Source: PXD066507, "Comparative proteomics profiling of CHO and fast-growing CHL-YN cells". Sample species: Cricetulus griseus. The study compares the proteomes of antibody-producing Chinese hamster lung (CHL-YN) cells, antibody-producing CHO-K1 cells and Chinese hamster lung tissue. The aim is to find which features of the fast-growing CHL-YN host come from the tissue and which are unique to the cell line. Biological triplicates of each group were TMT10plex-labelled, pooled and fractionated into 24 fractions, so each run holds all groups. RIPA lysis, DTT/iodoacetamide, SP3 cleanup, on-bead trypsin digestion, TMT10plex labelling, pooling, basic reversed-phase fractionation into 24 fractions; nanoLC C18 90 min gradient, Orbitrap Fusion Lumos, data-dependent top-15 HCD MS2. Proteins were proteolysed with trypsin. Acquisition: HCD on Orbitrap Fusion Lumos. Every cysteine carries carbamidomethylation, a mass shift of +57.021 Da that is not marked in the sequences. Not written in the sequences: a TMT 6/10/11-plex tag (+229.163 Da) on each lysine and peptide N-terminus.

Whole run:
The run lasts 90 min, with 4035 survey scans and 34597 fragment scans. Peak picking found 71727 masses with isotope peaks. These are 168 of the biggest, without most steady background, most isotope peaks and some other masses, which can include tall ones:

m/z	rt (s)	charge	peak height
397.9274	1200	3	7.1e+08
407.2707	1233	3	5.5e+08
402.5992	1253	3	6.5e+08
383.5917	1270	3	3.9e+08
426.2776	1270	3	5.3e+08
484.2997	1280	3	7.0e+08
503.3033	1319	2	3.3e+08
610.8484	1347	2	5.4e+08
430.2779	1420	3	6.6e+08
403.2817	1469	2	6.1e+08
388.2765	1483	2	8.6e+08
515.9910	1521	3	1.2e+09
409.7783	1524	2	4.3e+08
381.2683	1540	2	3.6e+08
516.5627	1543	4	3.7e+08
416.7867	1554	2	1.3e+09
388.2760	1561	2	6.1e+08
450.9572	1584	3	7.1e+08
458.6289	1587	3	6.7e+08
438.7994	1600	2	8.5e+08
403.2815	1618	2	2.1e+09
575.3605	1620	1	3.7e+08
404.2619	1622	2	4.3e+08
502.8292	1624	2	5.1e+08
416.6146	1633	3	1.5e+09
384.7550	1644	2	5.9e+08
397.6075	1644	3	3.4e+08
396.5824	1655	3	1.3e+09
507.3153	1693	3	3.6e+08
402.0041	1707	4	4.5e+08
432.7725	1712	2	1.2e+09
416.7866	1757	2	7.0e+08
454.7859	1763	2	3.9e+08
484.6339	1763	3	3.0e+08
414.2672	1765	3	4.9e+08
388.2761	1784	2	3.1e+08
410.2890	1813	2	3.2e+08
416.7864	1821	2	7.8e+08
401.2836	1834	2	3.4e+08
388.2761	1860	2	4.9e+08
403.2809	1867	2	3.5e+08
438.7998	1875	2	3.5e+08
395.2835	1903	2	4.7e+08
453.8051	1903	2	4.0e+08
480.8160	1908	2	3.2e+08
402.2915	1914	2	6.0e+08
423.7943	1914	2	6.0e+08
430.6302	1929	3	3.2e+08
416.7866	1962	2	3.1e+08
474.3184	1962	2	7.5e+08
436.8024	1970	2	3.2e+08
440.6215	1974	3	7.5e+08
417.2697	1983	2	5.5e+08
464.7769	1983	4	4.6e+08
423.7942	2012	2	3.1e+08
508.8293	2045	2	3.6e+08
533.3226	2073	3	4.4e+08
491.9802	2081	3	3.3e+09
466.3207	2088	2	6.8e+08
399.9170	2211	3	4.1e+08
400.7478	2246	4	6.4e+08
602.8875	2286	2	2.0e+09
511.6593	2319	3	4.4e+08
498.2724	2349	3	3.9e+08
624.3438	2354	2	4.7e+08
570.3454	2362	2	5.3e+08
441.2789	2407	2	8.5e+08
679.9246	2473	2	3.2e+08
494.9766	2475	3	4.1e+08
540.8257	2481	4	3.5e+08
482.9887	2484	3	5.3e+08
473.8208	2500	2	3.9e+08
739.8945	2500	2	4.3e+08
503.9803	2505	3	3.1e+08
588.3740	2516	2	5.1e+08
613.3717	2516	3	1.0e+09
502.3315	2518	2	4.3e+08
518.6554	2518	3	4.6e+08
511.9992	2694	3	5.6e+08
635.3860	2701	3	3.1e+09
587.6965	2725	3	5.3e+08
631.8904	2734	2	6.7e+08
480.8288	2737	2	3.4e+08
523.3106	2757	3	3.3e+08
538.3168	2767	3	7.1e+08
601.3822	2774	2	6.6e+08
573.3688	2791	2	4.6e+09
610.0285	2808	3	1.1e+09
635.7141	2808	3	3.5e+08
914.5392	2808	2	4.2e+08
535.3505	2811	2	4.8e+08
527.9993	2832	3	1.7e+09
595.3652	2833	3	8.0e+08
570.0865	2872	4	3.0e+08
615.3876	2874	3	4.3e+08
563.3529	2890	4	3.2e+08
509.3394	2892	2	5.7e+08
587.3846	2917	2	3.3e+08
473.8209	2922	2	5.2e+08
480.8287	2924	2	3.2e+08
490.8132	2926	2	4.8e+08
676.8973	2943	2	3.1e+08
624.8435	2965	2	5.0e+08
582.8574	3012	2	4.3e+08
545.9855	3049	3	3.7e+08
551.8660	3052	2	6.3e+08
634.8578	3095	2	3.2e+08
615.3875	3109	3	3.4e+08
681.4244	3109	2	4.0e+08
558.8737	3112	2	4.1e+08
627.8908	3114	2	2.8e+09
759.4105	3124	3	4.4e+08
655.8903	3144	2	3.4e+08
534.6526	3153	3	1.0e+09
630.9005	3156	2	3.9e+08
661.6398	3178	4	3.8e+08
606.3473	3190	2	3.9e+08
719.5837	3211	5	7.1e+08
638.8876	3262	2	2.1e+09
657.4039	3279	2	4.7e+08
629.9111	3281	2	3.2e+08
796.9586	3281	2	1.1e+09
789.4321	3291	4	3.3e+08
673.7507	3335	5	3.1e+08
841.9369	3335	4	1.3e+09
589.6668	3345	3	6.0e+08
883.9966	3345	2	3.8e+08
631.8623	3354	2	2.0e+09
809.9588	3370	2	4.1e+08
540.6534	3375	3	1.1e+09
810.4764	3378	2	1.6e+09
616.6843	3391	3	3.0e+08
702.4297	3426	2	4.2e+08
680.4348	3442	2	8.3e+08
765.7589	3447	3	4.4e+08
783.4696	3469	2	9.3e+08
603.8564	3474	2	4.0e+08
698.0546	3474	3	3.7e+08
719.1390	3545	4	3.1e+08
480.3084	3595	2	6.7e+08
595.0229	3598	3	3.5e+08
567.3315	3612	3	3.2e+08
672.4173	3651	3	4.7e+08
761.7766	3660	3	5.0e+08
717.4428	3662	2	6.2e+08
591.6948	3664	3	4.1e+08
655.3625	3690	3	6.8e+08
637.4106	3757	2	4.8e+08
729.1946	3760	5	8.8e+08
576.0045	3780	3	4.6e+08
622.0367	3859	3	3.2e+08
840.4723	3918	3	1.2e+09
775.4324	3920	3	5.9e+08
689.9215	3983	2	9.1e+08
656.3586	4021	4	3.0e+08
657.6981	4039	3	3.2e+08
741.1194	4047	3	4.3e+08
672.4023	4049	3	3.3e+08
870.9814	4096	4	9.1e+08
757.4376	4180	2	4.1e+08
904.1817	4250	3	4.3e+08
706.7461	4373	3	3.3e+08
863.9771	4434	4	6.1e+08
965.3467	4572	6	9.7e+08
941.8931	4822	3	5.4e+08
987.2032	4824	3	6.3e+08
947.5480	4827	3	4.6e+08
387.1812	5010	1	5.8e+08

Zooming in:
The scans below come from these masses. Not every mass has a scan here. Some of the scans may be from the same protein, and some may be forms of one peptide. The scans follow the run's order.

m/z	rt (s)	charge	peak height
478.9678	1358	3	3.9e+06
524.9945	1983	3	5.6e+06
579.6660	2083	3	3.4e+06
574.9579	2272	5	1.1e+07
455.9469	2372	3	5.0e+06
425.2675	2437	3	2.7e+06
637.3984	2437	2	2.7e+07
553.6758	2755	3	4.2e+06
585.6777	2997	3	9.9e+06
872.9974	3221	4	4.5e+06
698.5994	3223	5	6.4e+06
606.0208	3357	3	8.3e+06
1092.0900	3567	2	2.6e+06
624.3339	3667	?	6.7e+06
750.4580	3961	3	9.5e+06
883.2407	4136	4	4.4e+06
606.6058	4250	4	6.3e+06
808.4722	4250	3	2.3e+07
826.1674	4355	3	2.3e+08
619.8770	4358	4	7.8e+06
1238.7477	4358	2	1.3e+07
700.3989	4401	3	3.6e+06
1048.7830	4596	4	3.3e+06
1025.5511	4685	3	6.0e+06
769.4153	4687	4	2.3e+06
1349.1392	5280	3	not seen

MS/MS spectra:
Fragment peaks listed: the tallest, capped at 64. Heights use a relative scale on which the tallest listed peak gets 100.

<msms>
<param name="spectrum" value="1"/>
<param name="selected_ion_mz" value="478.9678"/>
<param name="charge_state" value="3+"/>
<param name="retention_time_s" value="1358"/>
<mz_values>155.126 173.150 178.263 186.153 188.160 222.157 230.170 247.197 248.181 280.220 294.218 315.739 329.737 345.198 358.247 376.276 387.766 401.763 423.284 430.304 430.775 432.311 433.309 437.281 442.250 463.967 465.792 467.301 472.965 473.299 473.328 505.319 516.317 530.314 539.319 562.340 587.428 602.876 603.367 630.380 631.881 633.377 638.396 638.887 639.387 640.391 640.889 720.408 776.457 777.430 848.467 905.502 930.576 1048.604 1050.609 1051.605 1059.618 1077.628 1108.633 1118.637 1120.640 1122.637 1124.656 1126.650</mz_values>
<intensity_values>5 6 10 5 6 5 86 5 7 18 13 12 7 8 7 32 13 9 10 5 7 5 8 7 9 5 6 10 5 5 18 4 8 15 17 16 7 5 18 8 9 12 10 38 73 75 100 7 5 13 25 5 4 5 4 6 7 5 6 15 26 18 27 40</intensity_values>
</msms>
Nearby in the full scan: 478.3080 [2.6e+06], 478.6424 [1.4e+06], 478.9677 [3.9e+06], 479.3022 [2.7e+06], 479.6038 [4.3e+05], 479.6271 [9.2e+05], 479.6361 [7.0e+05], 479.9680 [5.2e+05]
Best match: KAGSAGEK
Chance of being right: 99%
Fragment annotation: {"intact tag": 230.170, "b1++": 294.218, "b2++": 329.737, "b3++": 358.247, "y1+": 376.276, "b4++": 401.763, "b5++": 437.281, "b6++": 465.792, "p-H2O+++": 472.965, "p-H2O+++ isotope": 473.299, "y2+": 505.319, "b7++": 530.314, "y3+": 562.340, "b1+": 587.428, "y4+": 633.377, "y5+": 720.408, "y6+": 777.430, "y7+": 848.467, "b6+": 930.576, "b7+": 1059.618}

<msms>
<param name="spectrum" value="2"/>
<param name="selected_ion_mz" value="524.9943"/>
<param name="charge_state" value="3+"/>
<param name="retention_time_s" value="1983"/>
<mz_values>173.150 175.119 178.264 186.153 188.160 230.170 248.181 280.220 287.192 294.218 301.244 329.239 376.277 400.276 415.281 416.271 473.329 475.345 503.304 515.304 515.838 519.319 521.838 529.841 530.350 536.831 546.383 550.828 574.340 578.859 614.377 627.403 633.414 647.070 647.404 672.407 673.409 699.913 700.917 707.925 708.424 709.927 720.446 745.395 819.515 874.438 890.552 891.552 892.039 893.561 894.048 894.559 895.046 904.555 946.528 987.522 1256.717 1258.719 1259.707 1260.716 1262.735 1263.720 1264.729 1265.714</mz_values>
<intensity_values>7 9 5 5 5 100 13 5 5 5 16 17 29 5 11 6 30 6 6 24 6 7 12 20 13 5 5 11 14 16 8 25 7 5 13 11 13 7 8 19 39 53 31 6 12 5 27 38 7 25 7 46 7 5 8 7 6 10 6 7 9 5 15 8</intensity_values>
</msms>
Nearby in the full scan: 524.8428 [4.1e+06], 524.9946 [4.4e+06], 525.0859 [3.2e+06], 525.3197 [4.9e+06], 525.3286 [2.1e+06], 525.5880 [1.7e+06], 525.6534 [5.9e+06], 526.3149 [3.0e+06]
Best match: GLDNKNPK
Chance of being right: 90%
Fragment annotation: {"intact tag": 230.170, "b1+": 287.192, "y1+": 376.277, "b2+": 400.276, "y2+": 473.329, "b3+": 515.304, "p-NH3+++": 519.319, "y5++": 529.841, "b6++": 550.828}

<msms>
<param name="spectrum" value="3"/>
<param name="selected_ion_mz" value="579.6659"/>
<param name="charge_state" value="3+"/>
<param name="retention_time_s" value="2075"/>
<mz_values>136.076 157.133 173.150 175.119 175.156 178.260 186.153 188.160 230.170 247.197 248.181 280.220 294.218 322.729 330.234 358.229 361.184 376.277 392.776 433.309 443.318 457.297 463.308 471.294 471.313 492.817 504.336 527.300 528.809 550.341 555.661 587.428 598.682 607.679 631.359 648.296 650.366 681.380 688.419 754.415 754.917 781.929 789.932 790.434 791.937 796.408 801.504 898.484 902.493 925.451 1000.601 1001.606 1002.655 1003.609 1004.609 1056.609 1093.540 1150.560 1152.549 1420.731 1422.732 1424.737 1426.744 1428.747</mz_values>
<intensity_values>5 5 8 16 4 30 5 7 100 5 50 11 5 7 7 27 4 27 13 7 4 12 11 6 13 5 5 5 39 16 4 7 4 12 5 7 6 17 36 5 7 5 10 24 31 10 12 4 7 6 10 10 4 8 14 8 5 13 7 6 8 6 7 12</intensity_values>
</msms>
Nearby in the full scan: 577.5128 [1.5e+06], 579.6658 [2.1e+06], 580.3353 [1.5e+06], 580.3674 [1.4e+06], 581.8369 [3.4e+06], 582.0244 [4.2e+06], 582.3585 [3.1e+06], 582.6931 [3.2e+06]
Best match: KGPAEDMSSK
Chance of being right: 99%
Fragment annotation: {"intact tag": 230.170, "b1++": 294.218, "b2++": 322.729, "y1+": 376.277, "y2+": 463.308, "b5++": 471.294, "b6++": 528.809, "y3+": 550.341, "b1+": 587.428, "y4+": 681.380, "y5+": 796.408, "y6+": 925.451, "b6+": 1056.609, "y8+": 1093.540, "y9+": 1150.560}

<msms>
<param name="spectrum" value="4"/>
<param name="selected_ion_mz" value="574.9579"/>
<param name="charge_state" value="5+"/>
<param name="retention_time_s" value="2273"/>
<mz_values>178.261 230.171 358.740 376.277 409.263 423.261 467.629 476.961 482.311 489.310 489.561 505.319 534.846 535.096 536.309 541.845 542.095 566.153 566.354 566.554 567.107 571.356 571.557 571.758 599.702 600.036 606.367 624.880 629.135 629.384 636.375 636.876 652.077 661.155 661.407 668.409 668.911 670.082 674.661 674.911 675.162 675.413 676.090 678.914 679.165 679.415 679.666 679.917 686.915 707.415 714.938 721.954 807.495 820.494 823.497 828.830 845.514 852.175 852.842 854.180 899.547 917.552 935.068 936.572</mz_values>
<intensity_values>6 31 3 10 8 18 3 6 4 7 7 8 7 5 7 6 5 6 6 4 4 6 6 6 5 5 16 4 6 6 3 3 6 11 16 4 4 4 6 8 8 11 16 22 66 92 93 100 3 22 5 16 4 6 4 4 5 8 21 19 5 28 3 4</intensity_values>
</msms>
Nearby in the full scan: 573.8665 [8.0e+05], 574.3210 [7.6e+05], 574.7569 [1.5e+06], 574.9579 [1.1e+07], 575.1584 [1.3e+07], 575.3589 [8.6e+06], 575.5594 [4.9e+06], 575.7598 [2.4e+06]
Best match: EKEPEKPAKPLTTEK
Chance of being right: 99%
Fragment annotation: {"intact tag": 230.171, "b2++": 358.740, "y1+": 376.277, "b3++": 423.261, "b6+++": 476.961, "y2+": 505.319, "b5++": 536.309, "p-H2O^5": 571.356, "p-NH3^5": 571.557, "p-NH3^5 isotope": 571.758, "y3+": 606.367, "b9+++": 652.077, "y12+++": 676.090, "y4+": 707.415, "b6++": 714.938, "y9++": 721.954, "y5+": 820.494, "b3+": 845.514, "y6-H2O+": 899.547, "y6+": 917.552}

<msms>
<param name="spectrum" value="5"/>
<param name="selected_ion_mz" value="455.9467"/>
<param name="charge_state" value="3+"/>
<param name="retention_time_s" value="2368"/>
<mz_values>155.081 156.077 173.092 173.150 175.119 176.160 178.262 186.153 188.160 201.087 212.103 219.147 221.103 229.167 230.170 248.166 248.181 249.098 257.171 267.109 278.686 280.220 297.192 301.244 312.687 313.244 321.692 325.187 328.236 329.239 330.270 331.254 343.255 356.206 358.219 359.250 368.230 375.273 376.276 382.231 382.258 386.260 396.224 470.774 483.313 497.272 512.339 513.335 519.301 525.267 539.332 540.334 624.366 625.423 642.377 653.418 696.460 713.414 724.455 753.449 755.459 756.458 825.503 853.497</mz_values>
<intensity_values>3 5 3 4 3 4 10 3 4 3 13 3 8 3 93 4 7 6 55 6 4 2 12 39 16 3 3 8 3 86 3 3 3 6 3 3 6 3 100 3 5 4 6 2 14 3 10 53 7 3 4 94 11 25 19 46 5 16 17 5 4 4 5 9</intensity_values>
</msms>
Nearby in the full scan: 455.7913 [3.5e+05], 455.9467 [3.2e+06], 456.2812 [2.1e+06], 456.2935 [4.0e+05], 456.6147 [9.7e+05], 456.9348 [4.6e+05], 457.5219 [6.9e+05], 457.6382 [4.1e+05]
Best match: VPGGLAEHK
Chance of being right: 99%
Fragment annotation: {"int(PG)": 155.081, "int(AE-CO)": 173.092, "int(AE)": 201.087, "int(PGG)": 212.103, "intact tag": 230.170, "int(EH-H2O)": 249.098, "y2++": 257.171, "int(EH)": 267.109, "a1+": 301.244, "y3-H2O++": 312.687, "y3++": 321.692, "int(PGGL)": 325.187, "b1+": 329.239, "y1-NH3+": 359.250, "y1+": 376.276, "int(PGGLA)": 396.224, "y7++": 470.774, "b3+": 483.313, "a4+": 512.339, "y2+": 513.335, "y8++": 519.301, "int(PGGLAE)": 525.267, "b4+": 540.334, "y3-H2O+": 624.366, "a5+": 625.423, "y3+": 642.377, "b5+": 653.418, "a6+": 696.460, "y4+": 713.414, "b6+": 724.455, "a7+": 825.503, "b7+": 853.497}

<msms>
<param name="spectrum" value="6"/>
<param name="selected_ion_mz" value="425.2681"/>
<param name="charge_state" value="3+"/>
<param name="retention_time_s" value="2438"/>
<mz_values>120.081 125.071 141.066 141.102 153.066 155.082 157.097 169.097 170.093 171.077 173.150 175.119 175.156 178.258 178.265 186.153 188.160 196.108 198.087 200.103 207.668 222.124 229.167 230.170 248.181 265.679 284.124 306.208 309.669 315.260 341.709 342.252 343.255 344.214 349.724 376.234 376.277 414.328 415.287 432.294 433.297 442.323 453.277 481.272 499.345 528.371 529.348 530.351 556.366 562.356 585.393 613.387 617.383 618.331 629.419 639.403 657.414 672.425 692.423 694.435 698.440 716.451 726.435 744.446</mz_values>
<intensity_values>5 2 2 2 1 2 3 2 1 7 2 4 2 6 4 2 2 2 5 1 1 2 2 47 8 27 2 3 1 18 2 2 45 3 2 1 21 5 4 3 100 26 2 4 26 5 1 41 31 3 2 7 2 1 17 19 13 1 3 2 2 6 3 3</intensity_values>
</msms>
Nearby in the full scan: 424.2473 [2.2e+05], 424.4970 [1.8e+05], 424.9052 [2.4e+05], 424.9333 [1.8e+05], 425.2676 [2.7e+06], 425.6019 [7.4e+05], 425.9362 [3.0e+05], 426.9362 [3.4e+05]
Best match: LVGGTSPGK
Chance of being right: 99%
Fragment annotation: {"int(PG)": 155.082, "int(VG)": 157.097, "intact tag": 230.170, "y3++": 265.679, "a1+": 315.260, "b1+": 343.255, "y1+": 376.277, "a2+": 414.328, "y2-H2O+": 415.287, "y2+": 433.297, "b2+": 442.323, "b3+": 499.345, "a4+": 528.371, "y3+": 530.351, "b4+": 556.366, "y4+": 617.383, "a5+": 629.419, "b5-H2O+": 639.403, "b5+": 657.414, "a6+": 716.451, "b6-H2O+": 726.435, "b6+": 744.446}

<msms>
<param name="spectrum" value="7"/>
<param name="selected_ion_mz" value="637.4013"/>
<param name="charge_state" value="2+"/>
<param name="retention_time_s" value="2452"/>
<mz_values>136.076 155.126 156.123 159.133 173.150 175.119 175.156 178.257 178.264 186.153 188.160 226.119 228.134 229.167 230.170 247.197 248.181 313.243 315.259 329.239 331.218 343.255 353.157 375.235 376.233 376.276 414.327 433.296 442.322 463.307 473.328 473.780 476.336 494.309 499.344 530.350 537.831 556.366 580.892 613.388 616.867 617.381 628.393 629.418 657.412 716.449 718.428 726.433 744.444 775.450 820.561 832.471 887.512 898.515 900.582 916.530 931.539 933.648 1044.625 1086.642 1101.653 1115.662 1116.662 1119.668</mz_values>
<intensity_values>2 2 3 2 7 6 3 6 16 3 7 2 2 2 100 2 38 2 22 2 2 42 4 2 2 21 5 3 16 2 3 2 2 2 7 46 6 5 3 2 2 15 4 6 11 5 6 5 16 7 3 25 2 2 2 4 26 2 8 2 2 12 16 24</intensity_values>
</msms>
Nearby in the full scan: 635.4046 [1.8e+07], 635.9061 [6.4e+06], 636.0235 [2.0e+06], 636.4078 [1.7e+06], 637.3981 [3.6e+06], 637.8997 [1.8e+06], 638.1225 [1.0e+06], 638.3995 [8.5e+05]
Same neutral mass as scan 6, at another charge and at about the same time. The peaks in common include that scan's b3+, b4+, b5+, b6+, y1+, y2+, y3+ and y4+.
Best match: LVGGTSPGK
Chance of being right: 99%
Fragment annotation: {"intact tag": 230.170, "a1+": 315.259, "b1+": 343.255, "y1+": 376.276, "a2+": 414.327, "y2+": 433.296, "b2+": 442.322, "b3+": 499.344, "y3+": 530.350, "b4+": 556.366, "y4+": 617.381, "p-H2O++": 628.393, "a5+": 629.418, "b5+": 657.412, "a6+": 716.449, "y5+": 718.428, "b6-H2O+": 726.433, "b6+": 744.444, "y6+": 775.450, "y7+": 832.471, "b8+": 898.515, "y8+": 931.539}

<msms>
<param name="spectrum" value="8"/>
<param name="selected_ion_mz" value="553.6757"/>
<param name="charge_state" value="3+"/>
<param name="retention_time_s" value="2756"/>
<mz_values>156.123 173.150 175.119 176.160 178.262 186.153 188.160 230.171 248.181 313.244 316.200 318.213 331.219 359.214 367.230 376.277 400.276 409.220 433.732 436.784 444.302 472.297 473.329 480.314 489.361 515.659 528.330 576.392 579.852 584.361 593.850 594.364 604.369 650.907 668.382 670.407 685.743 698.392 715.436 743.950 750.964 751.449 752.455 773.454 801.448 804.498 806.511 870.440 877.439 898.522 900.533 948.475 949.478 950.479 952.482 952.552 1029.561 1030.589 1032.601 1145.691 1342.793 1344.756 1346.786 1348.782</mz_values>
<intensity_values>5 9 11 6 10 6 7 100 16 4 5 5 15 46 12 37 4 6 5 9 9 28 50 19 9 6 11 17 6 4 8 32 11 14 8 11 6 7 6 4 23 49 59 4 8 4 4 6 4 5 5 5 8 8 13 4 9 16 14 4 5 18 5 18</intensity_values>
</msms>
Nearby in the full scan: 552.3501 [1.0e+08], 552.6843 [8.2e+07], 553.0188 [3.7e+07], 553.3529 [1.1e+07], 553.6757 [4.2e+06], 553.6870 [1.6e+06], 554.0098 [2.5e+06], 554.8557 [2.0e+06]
Best match: ELPEKMPK
Chance of being right: 99%
Fragment annotation: {"intact tag": 230.171, "a1+": 331.219, "b1+": 359.214, "y1+": 376.277, "a2+": 444.302, "b2+": 472.297, "y2+": 473.329, "b5++": 528.330, "int(PEK)": 584.361, "b6++": 593.850, "y6++": 594.364, "y3+": 604.369, "y7++": 650.907, "b4+": 698.392}

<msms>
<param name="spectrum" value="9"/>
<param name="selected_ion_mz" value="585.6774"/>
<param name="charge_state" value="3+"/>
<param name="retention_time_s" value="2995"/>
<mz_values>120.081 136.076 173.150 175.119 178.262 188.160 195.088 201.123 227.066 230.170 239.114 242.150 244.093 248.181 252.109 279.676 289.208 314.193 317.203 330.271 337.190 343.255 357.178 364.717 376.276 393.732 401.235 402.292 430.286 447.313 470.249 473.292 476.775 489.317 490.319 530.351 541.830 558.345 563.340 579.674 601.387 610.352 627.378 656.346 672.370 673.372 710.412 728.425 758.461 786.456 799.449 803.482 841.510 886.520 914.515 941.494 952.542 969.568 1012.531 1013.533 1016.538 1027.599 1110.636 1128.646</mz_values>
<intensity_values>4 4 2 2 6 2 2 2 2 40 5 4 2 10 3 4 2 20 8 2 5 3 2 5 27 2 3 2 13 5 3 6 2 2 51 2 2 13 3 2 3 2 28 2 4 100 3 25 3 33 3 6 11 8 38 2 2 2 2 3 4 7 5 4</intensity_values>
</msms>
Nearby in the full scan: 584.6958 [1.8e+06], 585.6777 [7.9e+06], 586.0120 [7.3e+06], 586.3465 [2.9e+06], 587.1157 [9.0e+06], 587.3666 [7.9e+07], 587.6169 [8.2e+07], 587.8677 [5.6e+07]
Best match: SLQDLQLTHNK
Chance of being right: 99%
Fragment annotation: {"intact tag": 230.170, "int(TH)": 239.114, "int(LQ)": 242.150, "int(QD)": 244.093, "int(HN)": 252.109, "a1+": 289.208, "y3++": 314.193, "b1+": 317.203, "int(LQD)": 357.178, "y4++": 364.717, "y1+": 376.276, "a2+": 402.292, "b2+": 430.286, "y2-NH3+": 473.292, "y6-NH3++": 476.775, "y2+": 490.319, "a3+": 530.351, "y7++": 541.830, "b3+": 558.345, "p-H2O+++": 579.674, "y3-NH3+": 610.352, "y3+": 627.378, "b4-NH3+": 656.346, "b4+": 673.372, "y4-H2O+": 710.412, "y4+": 728.425, "a5+": 758.461, "b5+": 786.456, "y5+": 841.510, "a6+": 886.520, "b6+": 914.515, "y6-NH3+": 952.542, "y6+": 969.568, "b7+": 1027.599, "b8-H2O+": 1110.636, "b8+": 1128.646}

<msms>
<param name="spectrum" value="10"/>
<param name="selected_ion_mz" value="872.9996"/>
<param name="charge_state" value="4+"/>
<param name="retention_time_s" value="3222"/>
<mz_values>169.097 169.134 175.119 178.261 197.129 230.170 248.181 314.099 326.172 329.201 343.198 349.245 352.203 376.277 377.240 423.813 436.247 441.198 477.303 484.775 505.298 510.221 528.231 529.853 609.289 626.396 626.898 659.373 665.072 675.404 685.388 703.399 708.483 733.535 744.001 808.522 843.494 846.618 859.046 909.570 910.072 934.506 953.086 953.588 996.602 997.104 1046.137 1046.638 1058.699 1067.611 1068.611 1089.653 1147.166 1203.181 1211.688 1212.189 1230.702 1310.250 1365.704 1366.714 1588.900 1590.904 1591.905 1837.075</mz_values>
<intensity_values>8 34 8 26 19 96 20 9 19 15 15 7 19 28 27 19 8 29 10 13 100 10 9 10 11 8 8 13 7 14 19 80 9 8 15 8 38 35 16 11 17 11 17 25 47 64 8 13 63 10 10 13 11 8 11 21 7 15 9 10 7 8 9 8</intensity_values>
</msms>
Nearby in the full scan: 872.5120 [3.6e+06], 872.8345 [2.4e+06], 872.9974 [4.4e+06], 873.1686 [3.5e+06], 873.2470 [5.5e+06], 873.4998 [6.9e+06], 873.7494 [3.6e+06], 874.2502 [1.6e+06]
Best match: FQPTPAPVEDSVSSTTEAKPDLKK
Chance of being right: 99%
Fragment annotation: {"int(PA)": 169.097, "int(PV-CO)": 169.134, "int(PV)": 197.129, "intact tag": 230.170, "int(PVE)": 326.172, "a1+": 349.245, "y1+": 376.277, "b1+": 377.240, "y3++": 423.813, "int(PVED)": 441.198, "a2+": 477.303, "b2+": 505.298, "int(PVEDS)": 528.231, "y5++": 529.853, "int(PAPVED)": 609.289, "a4+": 675.404, "b4-H2O+": 685.388, "b4+": 703.399, "y6++": 708.483, "y2+": 733.535, "y7++": 744.001, "y8++": 808.522, "y3+": 846.618, "y9++": 859.046, "y10++": 909.570, "y10++ isotope": 910.072, "y11++": 953.086, "y11++ isotope": 953.588, "y12++": 996.602, "y12++ isotope": 997.104, "y13++": 1046.137, "y13++ isotope": 1046.638, "y5+": 1058.699, "b8+": 1067.611, "b8+ isotope": 1068.611, "y14++": 1089.653, "y15++": 1147.166, "y16-NH3++": 1203.181, "y16++": 1211.688, "y16++ isotope": 1212.189}

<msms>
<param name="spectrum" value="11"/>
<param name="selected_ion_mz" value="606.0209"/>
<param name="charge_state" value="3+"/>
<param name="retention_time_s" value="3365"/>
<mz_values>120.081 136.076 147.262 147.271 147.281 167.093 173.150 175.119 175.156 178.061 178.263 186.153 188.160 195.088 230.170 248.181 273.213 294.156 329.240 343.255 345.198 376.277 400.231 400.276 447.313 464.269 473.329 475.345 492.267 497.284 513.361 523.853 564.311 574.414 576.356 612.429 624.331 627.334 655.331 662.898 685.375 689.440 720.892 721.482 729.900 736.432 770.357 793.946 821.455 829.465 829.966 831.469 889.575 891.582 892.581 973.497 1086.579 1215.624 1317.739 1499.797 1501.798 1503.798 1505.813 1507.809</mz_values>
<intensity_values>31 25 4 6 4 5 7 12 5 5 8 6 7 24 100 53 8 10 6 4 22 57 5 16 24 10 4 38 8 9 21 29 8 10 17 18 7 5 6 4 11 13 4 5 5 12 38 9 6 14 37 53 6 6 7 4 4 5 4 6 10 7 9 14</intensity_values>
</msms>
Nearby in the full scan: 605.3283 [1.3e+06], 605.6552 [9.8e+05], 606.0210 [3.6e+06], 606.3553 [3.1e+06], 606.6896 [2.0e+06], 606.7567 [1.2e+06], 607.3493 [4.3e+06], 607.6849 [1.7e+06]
Best match: DFYDKIEAK
Chance of being right: 99%
Fragment annotation: {"imm(F)": 120.081, "imm(Y)": 136.076, "intact tag": 230.170, "b1+": 345.198, "y1+": 376.277, "y2+": 447.313, "a2+": 464.269, "b2+": 492.267, "y5++": 523.853, "b5++": 564.311, "y3+": 576.356, "a3+": 627.334, "b3+": 655.331, "y7++": 662.898, "b7++": 685.375, "y4+": 689.440, "b8++": 720.892, "y8++": 736.432, "b4+": 770.357}

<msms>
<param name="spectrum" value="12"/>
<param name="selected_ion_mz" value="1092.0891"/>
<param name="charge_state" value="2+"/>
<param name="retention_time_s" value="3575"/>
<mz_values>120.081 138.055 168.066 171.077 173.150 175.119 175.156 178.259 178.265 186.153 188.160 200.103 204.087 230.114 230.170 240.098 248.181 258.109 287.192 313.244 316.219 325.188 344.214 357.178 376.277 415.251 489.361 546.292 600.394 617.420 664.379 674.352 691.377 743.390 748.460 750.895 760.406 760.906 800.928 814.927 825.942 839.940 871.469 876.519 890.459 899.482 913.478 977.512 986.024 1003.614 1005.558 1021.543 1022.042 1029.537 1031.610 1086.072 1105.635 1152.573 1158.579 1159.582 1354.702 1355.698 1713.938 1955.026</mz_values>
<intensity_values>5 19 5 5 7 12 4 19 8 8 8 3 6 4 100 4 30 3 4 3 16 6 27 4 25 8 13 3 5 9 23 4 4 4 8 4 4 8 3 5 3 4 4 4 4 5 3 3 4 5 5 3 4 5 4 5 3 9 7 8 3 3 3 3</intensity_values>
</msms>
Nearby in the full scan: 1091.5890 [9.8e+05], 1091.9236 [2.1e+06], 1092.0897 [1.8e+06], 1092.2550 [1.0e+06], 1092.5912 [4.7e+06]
Best match: GQMQKPFEDASFALR
Chance of being right: 90%
Fragment annotation: {"imm(F)": 120.081, "y1+": 175.119, "intact tag": 230.170, "b1+": 287.192, "b2+": 415.251, "b3+": 546.292, "y6+": 664.379, "b4+": 674.352, "b9++": 760.406, "a5+": 1003.614, "b5+": 1031.610, "y10+": 1152.573}

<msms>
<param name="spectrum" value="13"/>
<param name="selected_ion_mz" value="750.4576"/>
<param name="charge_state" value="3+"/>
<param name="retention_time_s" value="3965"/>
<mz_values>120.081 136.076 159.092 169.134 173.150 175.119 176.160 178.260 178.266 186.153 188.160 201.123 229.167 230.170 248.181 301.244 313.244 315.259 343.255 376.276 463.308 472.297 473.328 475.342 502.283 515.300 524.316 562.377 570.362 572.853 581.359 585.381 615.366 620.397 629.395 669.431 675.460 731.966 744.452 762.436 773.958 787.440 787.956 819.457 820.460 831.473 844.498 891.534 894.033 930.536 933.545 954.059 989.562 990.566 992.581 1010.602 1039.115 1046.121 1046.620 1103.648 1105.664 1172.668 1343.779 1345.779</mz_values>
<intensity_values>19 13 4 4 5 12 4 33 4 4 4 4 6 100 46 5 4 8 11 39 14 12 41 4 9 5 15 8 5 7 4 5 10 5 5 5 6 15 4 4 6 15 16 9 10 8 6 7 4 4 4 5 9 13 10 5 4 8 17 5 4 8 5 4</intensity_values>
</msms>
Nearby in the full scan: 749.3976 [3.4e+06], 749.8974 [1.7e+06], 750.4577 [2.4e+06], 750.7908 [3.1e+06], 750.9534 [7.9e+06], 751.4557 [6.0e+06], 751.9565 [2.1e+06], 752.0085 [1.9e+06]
Best match: IEISDKITSELVSK
Chance of being right: 99%
Fragment annotation: {"intact tag": 230.170, "a1+": 315.259, "b1+": 343.255, "y1+": 376.276, "y2+": 463.308, "b2+": 472.297, "y3+": 562.377, "b6++": 572.853, "b3+": 585.381, "b7++": 629.395, "y4+": 675.460, "y9++": 731.966, "p-H2O+++": 744.452, "b5+": 787.440, "b10++": 787.956, "b11++": 844.498, "y6+": 891.534, "b12++": 894.033, "y13++": 954.059, "y7+": 992.581, "y8+": 1105.664}

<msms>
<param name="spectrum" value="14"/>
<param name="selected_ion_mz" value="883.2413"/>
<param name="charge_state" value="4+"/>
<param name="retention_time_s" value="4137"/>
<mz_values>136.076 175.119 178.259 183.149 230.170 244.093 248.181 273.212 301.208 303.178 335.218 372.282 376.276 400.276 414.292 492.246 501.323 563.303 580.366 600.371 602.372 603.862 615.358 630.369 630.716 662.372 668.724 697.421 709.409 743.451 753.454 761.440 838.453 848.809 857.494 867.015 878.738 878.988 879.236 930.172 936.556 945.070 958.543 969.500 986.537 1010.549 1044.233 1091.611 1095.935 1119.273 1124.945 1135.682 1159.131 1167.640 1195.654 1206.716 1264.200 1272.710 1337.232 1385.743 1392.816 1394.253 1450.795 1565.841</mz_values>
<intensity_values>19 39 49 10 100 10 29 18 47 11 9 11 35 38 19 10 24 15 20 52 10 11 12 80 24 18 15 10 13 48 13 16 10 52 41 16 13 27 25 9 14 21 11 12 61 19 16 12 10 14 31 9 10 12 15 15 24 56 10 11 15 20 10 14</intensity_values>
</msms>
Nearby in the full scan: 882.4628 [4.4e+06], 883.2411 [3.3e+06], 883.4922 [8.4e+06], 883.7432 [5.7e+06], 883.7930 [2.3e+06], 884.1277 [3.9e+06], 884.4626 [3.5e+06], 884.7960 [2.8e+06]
Best match: AVTELNEPLSNEDRNLLSVAYKNVVGAR
Chance of being right: 99%
Fragment annotation: {"imm(Y)": 136.076, "y1+": 175.119, "intact tag": 230.170, "int(NE)": 244.093, "a1+": 273.212, "b1+": 301.208, "y3+": 303.178, "a2+": 372.282, "b2+": 400.276, "b3+": 501.323, "a4+": 602.372, "y9++": 603.862, "y6+": 615.358, "b4+": 630.369, "y16+++": 668.724, "b5+": 743.451, "y12++": 753.454, "y21+++": 848.809, "b6+": 857.494, "y14++": 867.015, "p-H2O++++": 878.738, "p-NH3++++": 878.988, "p-NH3++++ isotope": 879.236, "y15-NH3++": 936.556, "y15++": 945.070, "a7+": 958.543, "b7+": 986.537, "b23+++": 1010.549, "y26+++": 1044.233, "b27+++": 1119.273, "y8+": 1135.682, "y19-NH3++": 1159.131, "y19++": 1167.640, "y9+": 1206.716, "y21-NH3++": 1264.200, "y21++": 1272.710, "y22++": 1337.232, "y23-NH3++": 1385.743, "y11+": 1392.816, "y23++": 1394.253, "y24++": 1450.795, "y26++": 1565.841}
Probably co-isolated: IAWPPPAELGSSGSTMEEGFK (3+), giving y1+ 376.276, b2+ 414.292, y3+ 580.366, b3+ 600.371, b4+ 697.421, y4+ 709.409, y5+ 838.453, b8+ 1091.611

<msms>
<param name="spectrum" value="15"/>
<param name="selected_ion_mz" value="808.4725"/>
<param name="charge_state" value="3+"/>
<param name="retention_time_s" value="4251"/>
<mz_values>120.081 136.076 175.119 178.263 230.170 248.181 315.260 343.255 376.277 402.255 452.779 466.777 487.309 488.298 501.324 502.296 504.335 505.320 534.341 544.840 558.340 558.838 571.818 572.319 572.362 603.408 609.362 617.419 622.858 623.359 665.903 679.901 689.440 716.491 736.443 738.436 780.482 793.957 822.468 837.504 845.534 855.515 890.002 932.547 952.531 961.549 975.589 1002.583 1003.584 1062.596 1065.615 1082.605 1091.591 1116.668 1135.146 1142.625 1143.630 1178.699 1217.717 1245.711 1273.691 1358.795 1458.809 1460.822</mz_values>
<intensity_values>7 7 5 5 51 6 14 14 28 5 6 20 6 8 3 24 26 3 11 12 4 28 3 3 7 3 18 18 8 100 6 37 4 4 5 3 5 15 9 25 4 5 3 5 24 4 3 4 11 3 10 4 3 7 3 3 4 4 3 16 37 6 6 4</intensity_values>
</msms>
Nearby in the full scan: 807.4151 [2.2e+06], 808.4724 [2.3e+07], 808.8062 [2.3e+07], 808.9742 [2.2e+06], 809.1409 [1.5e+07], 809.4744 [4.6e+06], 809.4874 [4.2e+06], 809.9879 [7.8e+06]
Best match: SKEEALELIN[Deamidated]GYIQK
Chance of being right: 99%
Fragment annotation: {"imm(Y)": 136.076, "intact tag": 230.170, "y1+": 376.277, "b3++": 402.255, "b4++": 466.777, "y2-NH3+": 487.309, "b5++": 502.296, "y2+": 504.335, "b6++": 558.838, "y3+": 617.419, "b7++": 623.359, "b8++": 679.901, "b9++": 736.443, "y4+": 780.482, "b10++": 793.957, "b11++": 822.468, "y5+": 837.504, "b4+": 932.547, "y6+": 952.531, "a5+": 975.589, "b5+": 1003.584, "y7+": 1065.615, "b6+": 1116.668, "y8+": 1178.699, "a7+": 1217.717, "b7+": 1245.711, "b8+": 1358.795}

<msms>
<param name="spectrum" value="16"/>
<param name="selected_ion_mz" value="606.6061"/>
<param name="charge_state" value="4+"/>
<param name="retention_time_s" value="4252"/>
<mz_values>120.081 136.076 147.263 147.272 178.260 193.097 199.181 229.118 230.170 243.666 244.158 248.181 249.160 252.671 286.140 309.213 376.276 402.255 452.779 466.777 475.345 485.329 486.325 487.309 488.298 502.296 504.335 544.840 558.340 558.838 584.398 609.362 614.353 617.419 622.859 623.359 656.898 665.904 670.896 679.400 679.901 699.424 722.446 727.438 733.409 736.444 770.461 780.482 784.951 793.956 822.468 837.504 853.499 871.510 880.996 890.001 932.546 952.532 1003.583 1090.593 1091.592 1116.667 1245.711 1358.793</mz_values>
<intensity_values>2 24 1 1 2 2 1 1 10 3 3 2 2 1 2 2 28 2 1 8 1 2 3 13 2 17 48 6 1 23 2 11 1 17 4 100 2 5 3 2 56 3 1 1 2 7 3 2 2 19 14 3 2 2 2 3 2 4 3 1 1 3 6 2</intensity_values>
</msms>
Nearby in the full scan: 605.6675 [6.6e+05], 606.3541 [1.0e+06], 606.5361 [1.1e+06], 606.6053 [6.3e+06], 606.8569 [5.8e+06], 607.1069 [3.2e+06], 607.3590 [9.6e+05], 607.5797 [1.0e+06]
Same neutral mass as scan 15, in a different charge state and at about the same time. The peaks in common include that scan's b10++, b11++, y1+, y2+, y3+, y4+, y5+ and y6+.
Best match: SKEEALELIN[Deamidated]GYIQK
Chance of being right: 99%
Fragment annotation: {"imm(Y)": 136.076, "int(IN[Deamidated])": 229.118, "intact tag": 230.170, "y2-NH3++": 244.158, "y2++": 252.671, "int(IN[Deamidated]G)": 286.140, "y3++": 309.213, "y1+": 376.276, "b3++": 402.255, "b4++": 466.777, "y2-H2O+": 486.325, "y2-NH3+": 487.309, "b5++": 502.296, "y2+": 504.335, "b6++": 558.838, "b7-H2O++": 614.353, "y3+": 617.419, "b7++": 623.359, "b8-H2O++": 670.896, "b8++": 679.901, "b9-H2O++": 727.438, "b9++": 736.444, "y4+": 780.482, "b10-H2O++": 784.951, "b10++": 793.956, "b11++": 822.468, "y5+": 837.504, "b4+": 932.546, "y6+": 952.532, "b5+": 1003.583, "b6+": 1116.667, "b7+": 1245.711, "b8+": 1358.793}

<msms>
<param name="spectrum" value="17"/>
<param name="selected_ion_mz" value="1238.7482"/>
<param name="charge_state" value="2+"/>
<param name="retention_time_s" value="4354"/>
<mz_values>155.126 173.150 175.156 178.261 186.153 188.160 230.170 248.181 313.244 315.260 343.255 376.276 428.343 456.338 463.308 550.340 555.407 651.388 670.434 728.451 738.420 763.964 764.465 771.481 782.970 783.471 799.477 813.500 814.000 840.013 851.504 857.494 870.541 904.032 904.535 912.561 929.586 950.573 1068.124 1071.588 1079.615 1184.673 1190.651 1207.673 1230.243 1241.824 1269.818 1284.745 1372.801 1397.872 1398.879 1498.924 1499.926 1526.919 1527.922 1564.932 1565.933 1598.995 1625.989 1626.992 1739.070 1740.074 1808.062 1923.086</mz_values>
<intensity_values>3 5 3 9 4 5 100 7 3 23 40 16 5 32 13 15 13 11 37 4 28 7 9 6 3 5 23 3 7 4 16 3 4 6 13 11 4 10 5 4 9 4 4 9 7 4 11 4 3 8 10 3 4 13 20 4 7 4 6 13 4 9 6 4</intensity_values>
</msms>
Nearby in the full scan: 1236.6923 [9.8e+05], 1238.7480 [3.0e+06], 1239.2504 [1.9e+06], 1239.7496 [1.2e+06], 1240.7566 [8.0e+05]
Best match: IIVDELKQEVISTSSK
Chance of being right: 99%
Fragment annotation: {"intact tag": 230.170, "a1+": 315.260, "b1+": 343.255, "y1+": 376.276, "a2+": 428.343, "b2+": 456.338, "y2+": 463.308, "y3+": 550.340, "b3+": 555.407, "y4+": 651.388, "b4+": 670.434, "int(ELKQ)": 728.451, "y5+": 738.420, "b9++": 763.964, "b9++ isotope": 764.465, "a5+": 771.481, "y10++": 782.970, "y10++ isotope": 783.471, "b5+": 799.477, "b10++": 813.500, "b10++ isotope": 814.000, "y6+": 851.504, "y12++": 904.032, "b6+": 912.561, "y7+": 950.573, "y8+": 1079.615, "y9-NH3+": 1190.651, "y9+": 1207.673, "p-NH3++": 1230.243, "a7+": 1241.824, "b7+": 1269.818, "b8+": 1397.872, "b8+ isotope": 1398.879, "a9+": 1498.924, "a9+ isotope": 1499.926, "b9+": 1526.919, "b9+ isotope": 1527.922, "y10+": 1564.932, "y10+ isotope": 1565.933, "b10+": 1625.989, "b10+ isotope": 1626.992, "b11+": 1739.070}

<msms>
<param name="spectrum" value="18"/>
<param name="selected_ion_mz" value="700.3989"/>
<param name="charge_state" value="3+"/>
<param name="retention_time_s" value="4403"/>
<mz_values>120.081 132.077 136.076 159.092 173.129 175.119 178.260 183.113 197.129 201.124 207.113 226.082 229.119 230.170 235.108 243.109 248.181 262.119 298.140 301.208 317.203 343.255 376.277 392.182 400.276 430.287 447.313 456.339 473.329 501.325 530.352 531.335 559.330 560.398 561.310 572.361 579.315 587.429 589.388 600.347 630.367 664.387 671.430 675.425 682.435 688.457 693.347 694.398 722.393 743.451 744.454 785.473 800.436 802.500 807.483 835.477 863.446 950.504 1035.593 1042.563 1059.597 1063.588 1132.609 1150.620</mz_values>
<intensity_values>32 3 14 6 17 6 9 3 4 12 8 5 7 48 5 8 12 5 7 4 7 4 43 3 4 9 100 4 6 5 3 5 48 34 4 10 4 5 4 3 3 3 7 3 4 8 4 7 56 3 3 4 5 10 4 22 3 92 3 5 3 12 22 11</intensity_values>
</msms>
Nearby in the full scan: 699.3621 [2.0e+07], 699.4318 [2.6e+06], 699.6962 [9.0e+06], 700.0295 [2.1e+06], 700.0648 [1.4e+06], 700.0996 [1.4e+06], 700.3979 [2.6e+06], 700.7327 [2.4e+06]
Best match: SLEYLDLSFNQIAK
Chance of being right: 99%
Fragment annotation: {"imm(F)": 120.081, "imm(Y)": 136.076, "int(LS-CO)": 173.129, "int(LS-H2O)": 183.113, "int(LS)": 201.124, "int(SF-CO)": 207.113, "int(LD)": 229.119, "intact tag": 230.170, "int(SF)": 235.108, "int(NQ)": 243.109, "int(FN)": 262.119, "b1+": 317.203, "y1+": 376.277, "int(YLD)": 392.182, "b2+": 430.287, "y2+": 447.313, "a3+": 531.335, "b3+": 559.330, "y3+": 560.398, "y4-NH3+": 671.430, "y4+": 688.457, "p-H2O+++": 694.398, "b4+": 722.393, "y5-NH3+": 785.473, "y5+": 802.500, "a5+": 807.483, "b5+": 835.477, "b6+": 950.504, "a7+": 1035.593, "b7+": 1063.588, "b8-H2O+": 1132.609, "b8+": 1150.620}

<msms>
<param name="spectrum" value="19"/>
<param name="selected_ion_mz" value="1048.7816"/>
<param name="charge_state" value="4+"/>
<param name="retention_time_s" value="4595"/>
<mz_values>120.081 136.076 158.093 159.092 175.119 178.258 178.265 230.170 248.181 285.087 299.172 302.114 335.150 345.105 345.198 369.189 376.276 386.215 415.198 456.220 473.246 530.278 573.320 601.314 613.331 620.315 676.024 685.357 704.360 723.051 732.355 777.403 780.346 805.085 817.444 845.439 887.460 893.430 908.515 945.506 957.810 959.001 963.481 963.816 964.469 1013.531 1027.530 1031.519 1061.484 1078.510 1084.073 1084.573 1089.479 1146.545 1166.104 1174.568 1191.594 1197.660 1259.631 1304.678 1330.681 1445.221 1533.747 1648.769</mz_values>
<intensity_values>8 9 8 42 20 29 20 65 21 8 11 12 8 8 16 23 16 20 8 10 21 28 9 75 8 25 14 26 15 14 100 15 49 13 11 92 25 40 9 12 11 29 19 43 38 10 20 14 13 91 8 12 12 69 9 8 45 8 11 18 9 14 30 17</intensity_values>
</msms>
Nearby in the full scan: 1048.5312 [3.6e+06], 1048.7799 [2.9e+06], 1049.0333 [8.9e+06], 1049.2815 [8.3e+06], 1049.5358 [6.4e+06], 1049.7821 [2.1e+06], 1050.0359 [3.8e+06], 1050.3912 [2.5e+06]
Best match: DGQAMLWDLNEGKHLYTLDGGDIINALCFSPNR
Chance of being right: 99%
Fragment annotation: {"imm(F)": 120.081, "imm(Y)": 136.076, "y1-NH3+": 158.093, "imm(W)": 159.092, "y1+": 175.119, "intact tag": 230.170, "int(INA)": 299.172, "int(WD)": 302.114, "int(DGGD)": 345.105, "b1+": 345.198, "y3-NH3+": 369.189, "y3+": 386.215, "int(LWD)": 415.198, "y4-NH3+": 456.220, "y4+": 473.246, "b3+": 530.278, "a4+": 573.320, "b4+": 601.314, "y5+": 620.315, "b14+++": 685.357, "a5+": 704.360, "b15+++": 723.051, "b5+": 732.355, "b16+++": 777.403, "y6+": 780.346, "a6+": 817.444, "b6+": 845.439, "y7+": 893.430, "b13++": 959.001, "b22+++": 963.481, "b22+++ isotope": 963.816, "y8+": 964.469, "b14++": 1027.530, "b7+": 1031.519, "y9-NH3+": 1061.484, "y9+": 1078.510, "b15++": 1084.073, "b15++ isotope": 1084.573, "b8+": 1146.545, "y10-NH3+": 1174.568, "y10+": 1191.594, "b9+": 1259.631, "y11+": 1304.678, "y14+": 1533.747, "y15+": 1648.769}

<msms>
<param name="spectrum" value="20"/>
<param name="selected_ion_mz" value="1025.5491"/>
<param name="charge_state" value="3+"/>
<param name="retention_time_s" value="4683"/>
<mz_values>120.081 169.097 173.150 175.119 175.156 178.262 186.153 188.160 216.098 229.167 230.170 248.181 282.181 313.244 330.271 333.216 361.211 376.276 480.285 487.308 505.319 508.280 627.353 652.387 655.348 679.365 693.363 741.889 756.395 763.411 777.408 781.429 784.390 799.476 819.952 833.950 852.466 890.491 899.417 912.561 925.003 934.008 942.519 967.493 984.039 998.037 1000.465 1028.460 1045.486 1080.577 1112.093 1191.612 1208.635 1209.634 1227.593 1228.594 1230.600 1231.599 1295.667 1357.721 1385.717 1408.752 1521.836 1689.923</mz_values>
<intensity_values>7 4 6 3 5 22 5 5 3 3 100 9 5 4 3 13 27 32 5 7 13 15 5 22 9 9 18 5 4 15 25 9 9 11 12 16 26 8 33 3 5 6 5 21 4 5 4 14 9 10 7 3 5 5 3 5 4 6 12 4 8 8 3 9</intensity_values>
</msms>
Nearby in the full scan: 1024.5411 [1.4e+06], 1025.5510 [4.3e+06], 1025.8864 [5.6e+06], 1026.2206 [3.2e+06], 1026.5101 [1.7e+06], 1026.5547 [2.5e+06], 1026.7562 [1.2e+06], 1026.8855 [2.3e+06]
Best match: MFFEDEKPALLSQIDAEFEK
Chance of being right: 99%
Fragment annotation: {"imm(F)": 120.081, "int(PA)": 169.097, "int(SQ)": 216.098, "intact tag": 230.170, "int(PAL)": 282.181, "a1+": 333.216, "b1+": 361.211, "y1+": 376.276, "a2+": 480.285, "y2-H2O+": 487.308, "y2+": 505.319, "b2+": 508.280, "a3+": 627.353, "y3+": 652.387, "b3+": 655.348, "b7++": 693.363, "b8++": 741.889, "a4+": 756.395, "b9++": 777.408, "y4+": 781.429, "b4+": 784.390, "b10++": 833.950, "y5+": 852.466, "b11++": 890.491, "b5+": 899.417, "b12-H2O++": 925.003, "b12++": 934.008, "y6+": 967.493, "b13++": 998.037, "a6+": 1000.465, "b6+": 1028.460, "y7+": 1080.577, "b15++": 1112.093, "y8-NH3+": 1191.612, "y8+": 1208.635, "y8+ isotope": 1209.634, "y9+": 1295.667, "y19++": 1357.721, "b7+": 1385.717, "y10+": 1408.752, "y11+": 1521.836, "y13+": 1689.923}

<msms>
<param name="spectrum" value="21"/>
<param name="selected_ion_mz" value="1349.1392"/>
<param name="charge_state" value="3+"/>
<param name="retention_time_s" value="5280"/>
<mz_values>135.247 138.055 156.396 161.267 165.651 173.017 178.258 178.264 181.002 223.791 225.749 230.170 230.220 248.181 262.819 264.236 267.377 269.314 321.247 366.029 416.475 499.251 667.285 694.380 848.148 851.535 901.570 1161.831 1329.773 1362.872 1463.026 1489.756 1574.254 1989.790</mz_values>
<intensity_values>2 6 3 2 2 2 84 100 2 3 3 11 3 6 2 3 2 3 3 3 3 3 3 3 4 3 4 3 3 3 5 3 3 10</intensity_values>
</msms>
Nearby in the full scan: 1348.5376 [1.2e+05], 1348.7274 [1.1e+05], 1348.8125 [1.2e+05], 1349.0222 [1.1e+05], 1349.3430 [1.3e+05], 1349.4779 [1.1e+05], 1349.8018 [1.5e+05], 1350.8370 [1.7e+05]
Best match: no reliable match

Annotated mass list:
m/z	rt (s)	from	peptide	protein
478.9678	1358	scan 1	KAGSAGEK	Ckap5
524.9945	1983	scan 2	GLDNKNPK	Ckap5
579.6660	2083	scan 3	KGPAEDMSSK	Ckap5
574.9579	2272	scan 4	EKEPEKPAKPLTTEK	Smap1
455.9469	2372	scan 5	VPGGLAEHK	Decorin (A0A061IKY1)
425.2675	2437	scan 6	LVGGTSPGK	Suclg1
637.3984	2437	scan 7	LVGGTSPGK	Suclg1
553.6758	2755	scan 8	ELPEKMPK	Decorin (A0A061IKY1)
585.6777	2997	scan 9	SLQDLQLTHNK	Decorin (A0A061IKY1)
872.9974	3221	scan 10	FQPTPAPVEDSVSSTTEAKPDLKK	Ckap5
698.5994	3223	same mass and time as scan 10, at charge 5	FQPTPAPVEDSVSSTTEAKPDLKK	Ckap5
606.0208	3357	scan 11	DFYDKIEAK	Ckap5
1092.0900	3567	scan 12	GQMQKPFEDASFALR	Peptidyl-prolyl cis-trans isomerase (G3H6F2)
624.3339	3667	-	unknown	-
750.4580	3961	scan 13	IEISDKITSELVSK	Ckap5
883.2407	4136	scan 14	AVTELNEPLSNEDRNLLSVAYKNVVGAR	Ywhah
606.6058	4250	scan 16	SKEEALELIN[Deamidated]GYIQK	Peptidyl-prolyl cis-trans isomerase (G3H6F2)
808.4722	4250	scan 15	SKEEALELIN[Deamidated]GYIQK	Peptidyl-prolyl cis-trans isomerase (G3H6F2)
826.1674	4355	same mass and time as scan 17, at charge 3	IIVDELKQEVISTSSK	Rack1
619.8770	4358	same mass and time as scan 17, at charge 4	IIVDELKQEVISTSSK	Rack1
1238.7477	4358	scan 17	IIVDELKQEVISTSSK	Rack1
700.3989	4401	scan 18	SLEYLDLSFNQIAK	Decorin (A0A061IKY1)
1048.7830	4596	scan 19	DGQAMLWDLNEGKHLYTLDGGDIINALCFSPNR	Rack1
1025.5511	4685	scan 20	MFFEDEKPALLSQIDAEFEK	Ckap5
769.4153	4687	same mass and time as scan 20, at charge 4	MFFEDEKPALLSQIDAEFEK	Ckap5
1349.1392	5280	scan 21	unknown	-

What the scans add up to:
- Scans 1, 2, 3, 10, 11, 13 and 20: 7 peptides of Cytoskeleton-associated protein 5 (Ckap5, A0A8C2M2M6). These scans cover residues 132-139, 283-291, 504-511, 792-811, 855-868, 1103-1126 and 1454-1463 of its 2032 residues.
- Scans 5, 8, 9 and 18: 4 peptides of Decorin (H671_1g2241, A0A061IKY1). These scans cover residues 186-193, 327-335, 572-582 and 619-632 of its 772 residues.
- Scans 12, 15 and 16: 2 peptides of Peptidyl-prolyl cis-trans isomerase (I79_005909, G3H6F2). These scans cover residues 160-174 and 207-221 of its 242 residues.
- Scans 17 and 19: 2 peptides of Small ribosomal subunit protein RACK1 (Rack1, A0A8C2MBB0). These scans cover residues 213-245 and 265-280 of its 317 residues.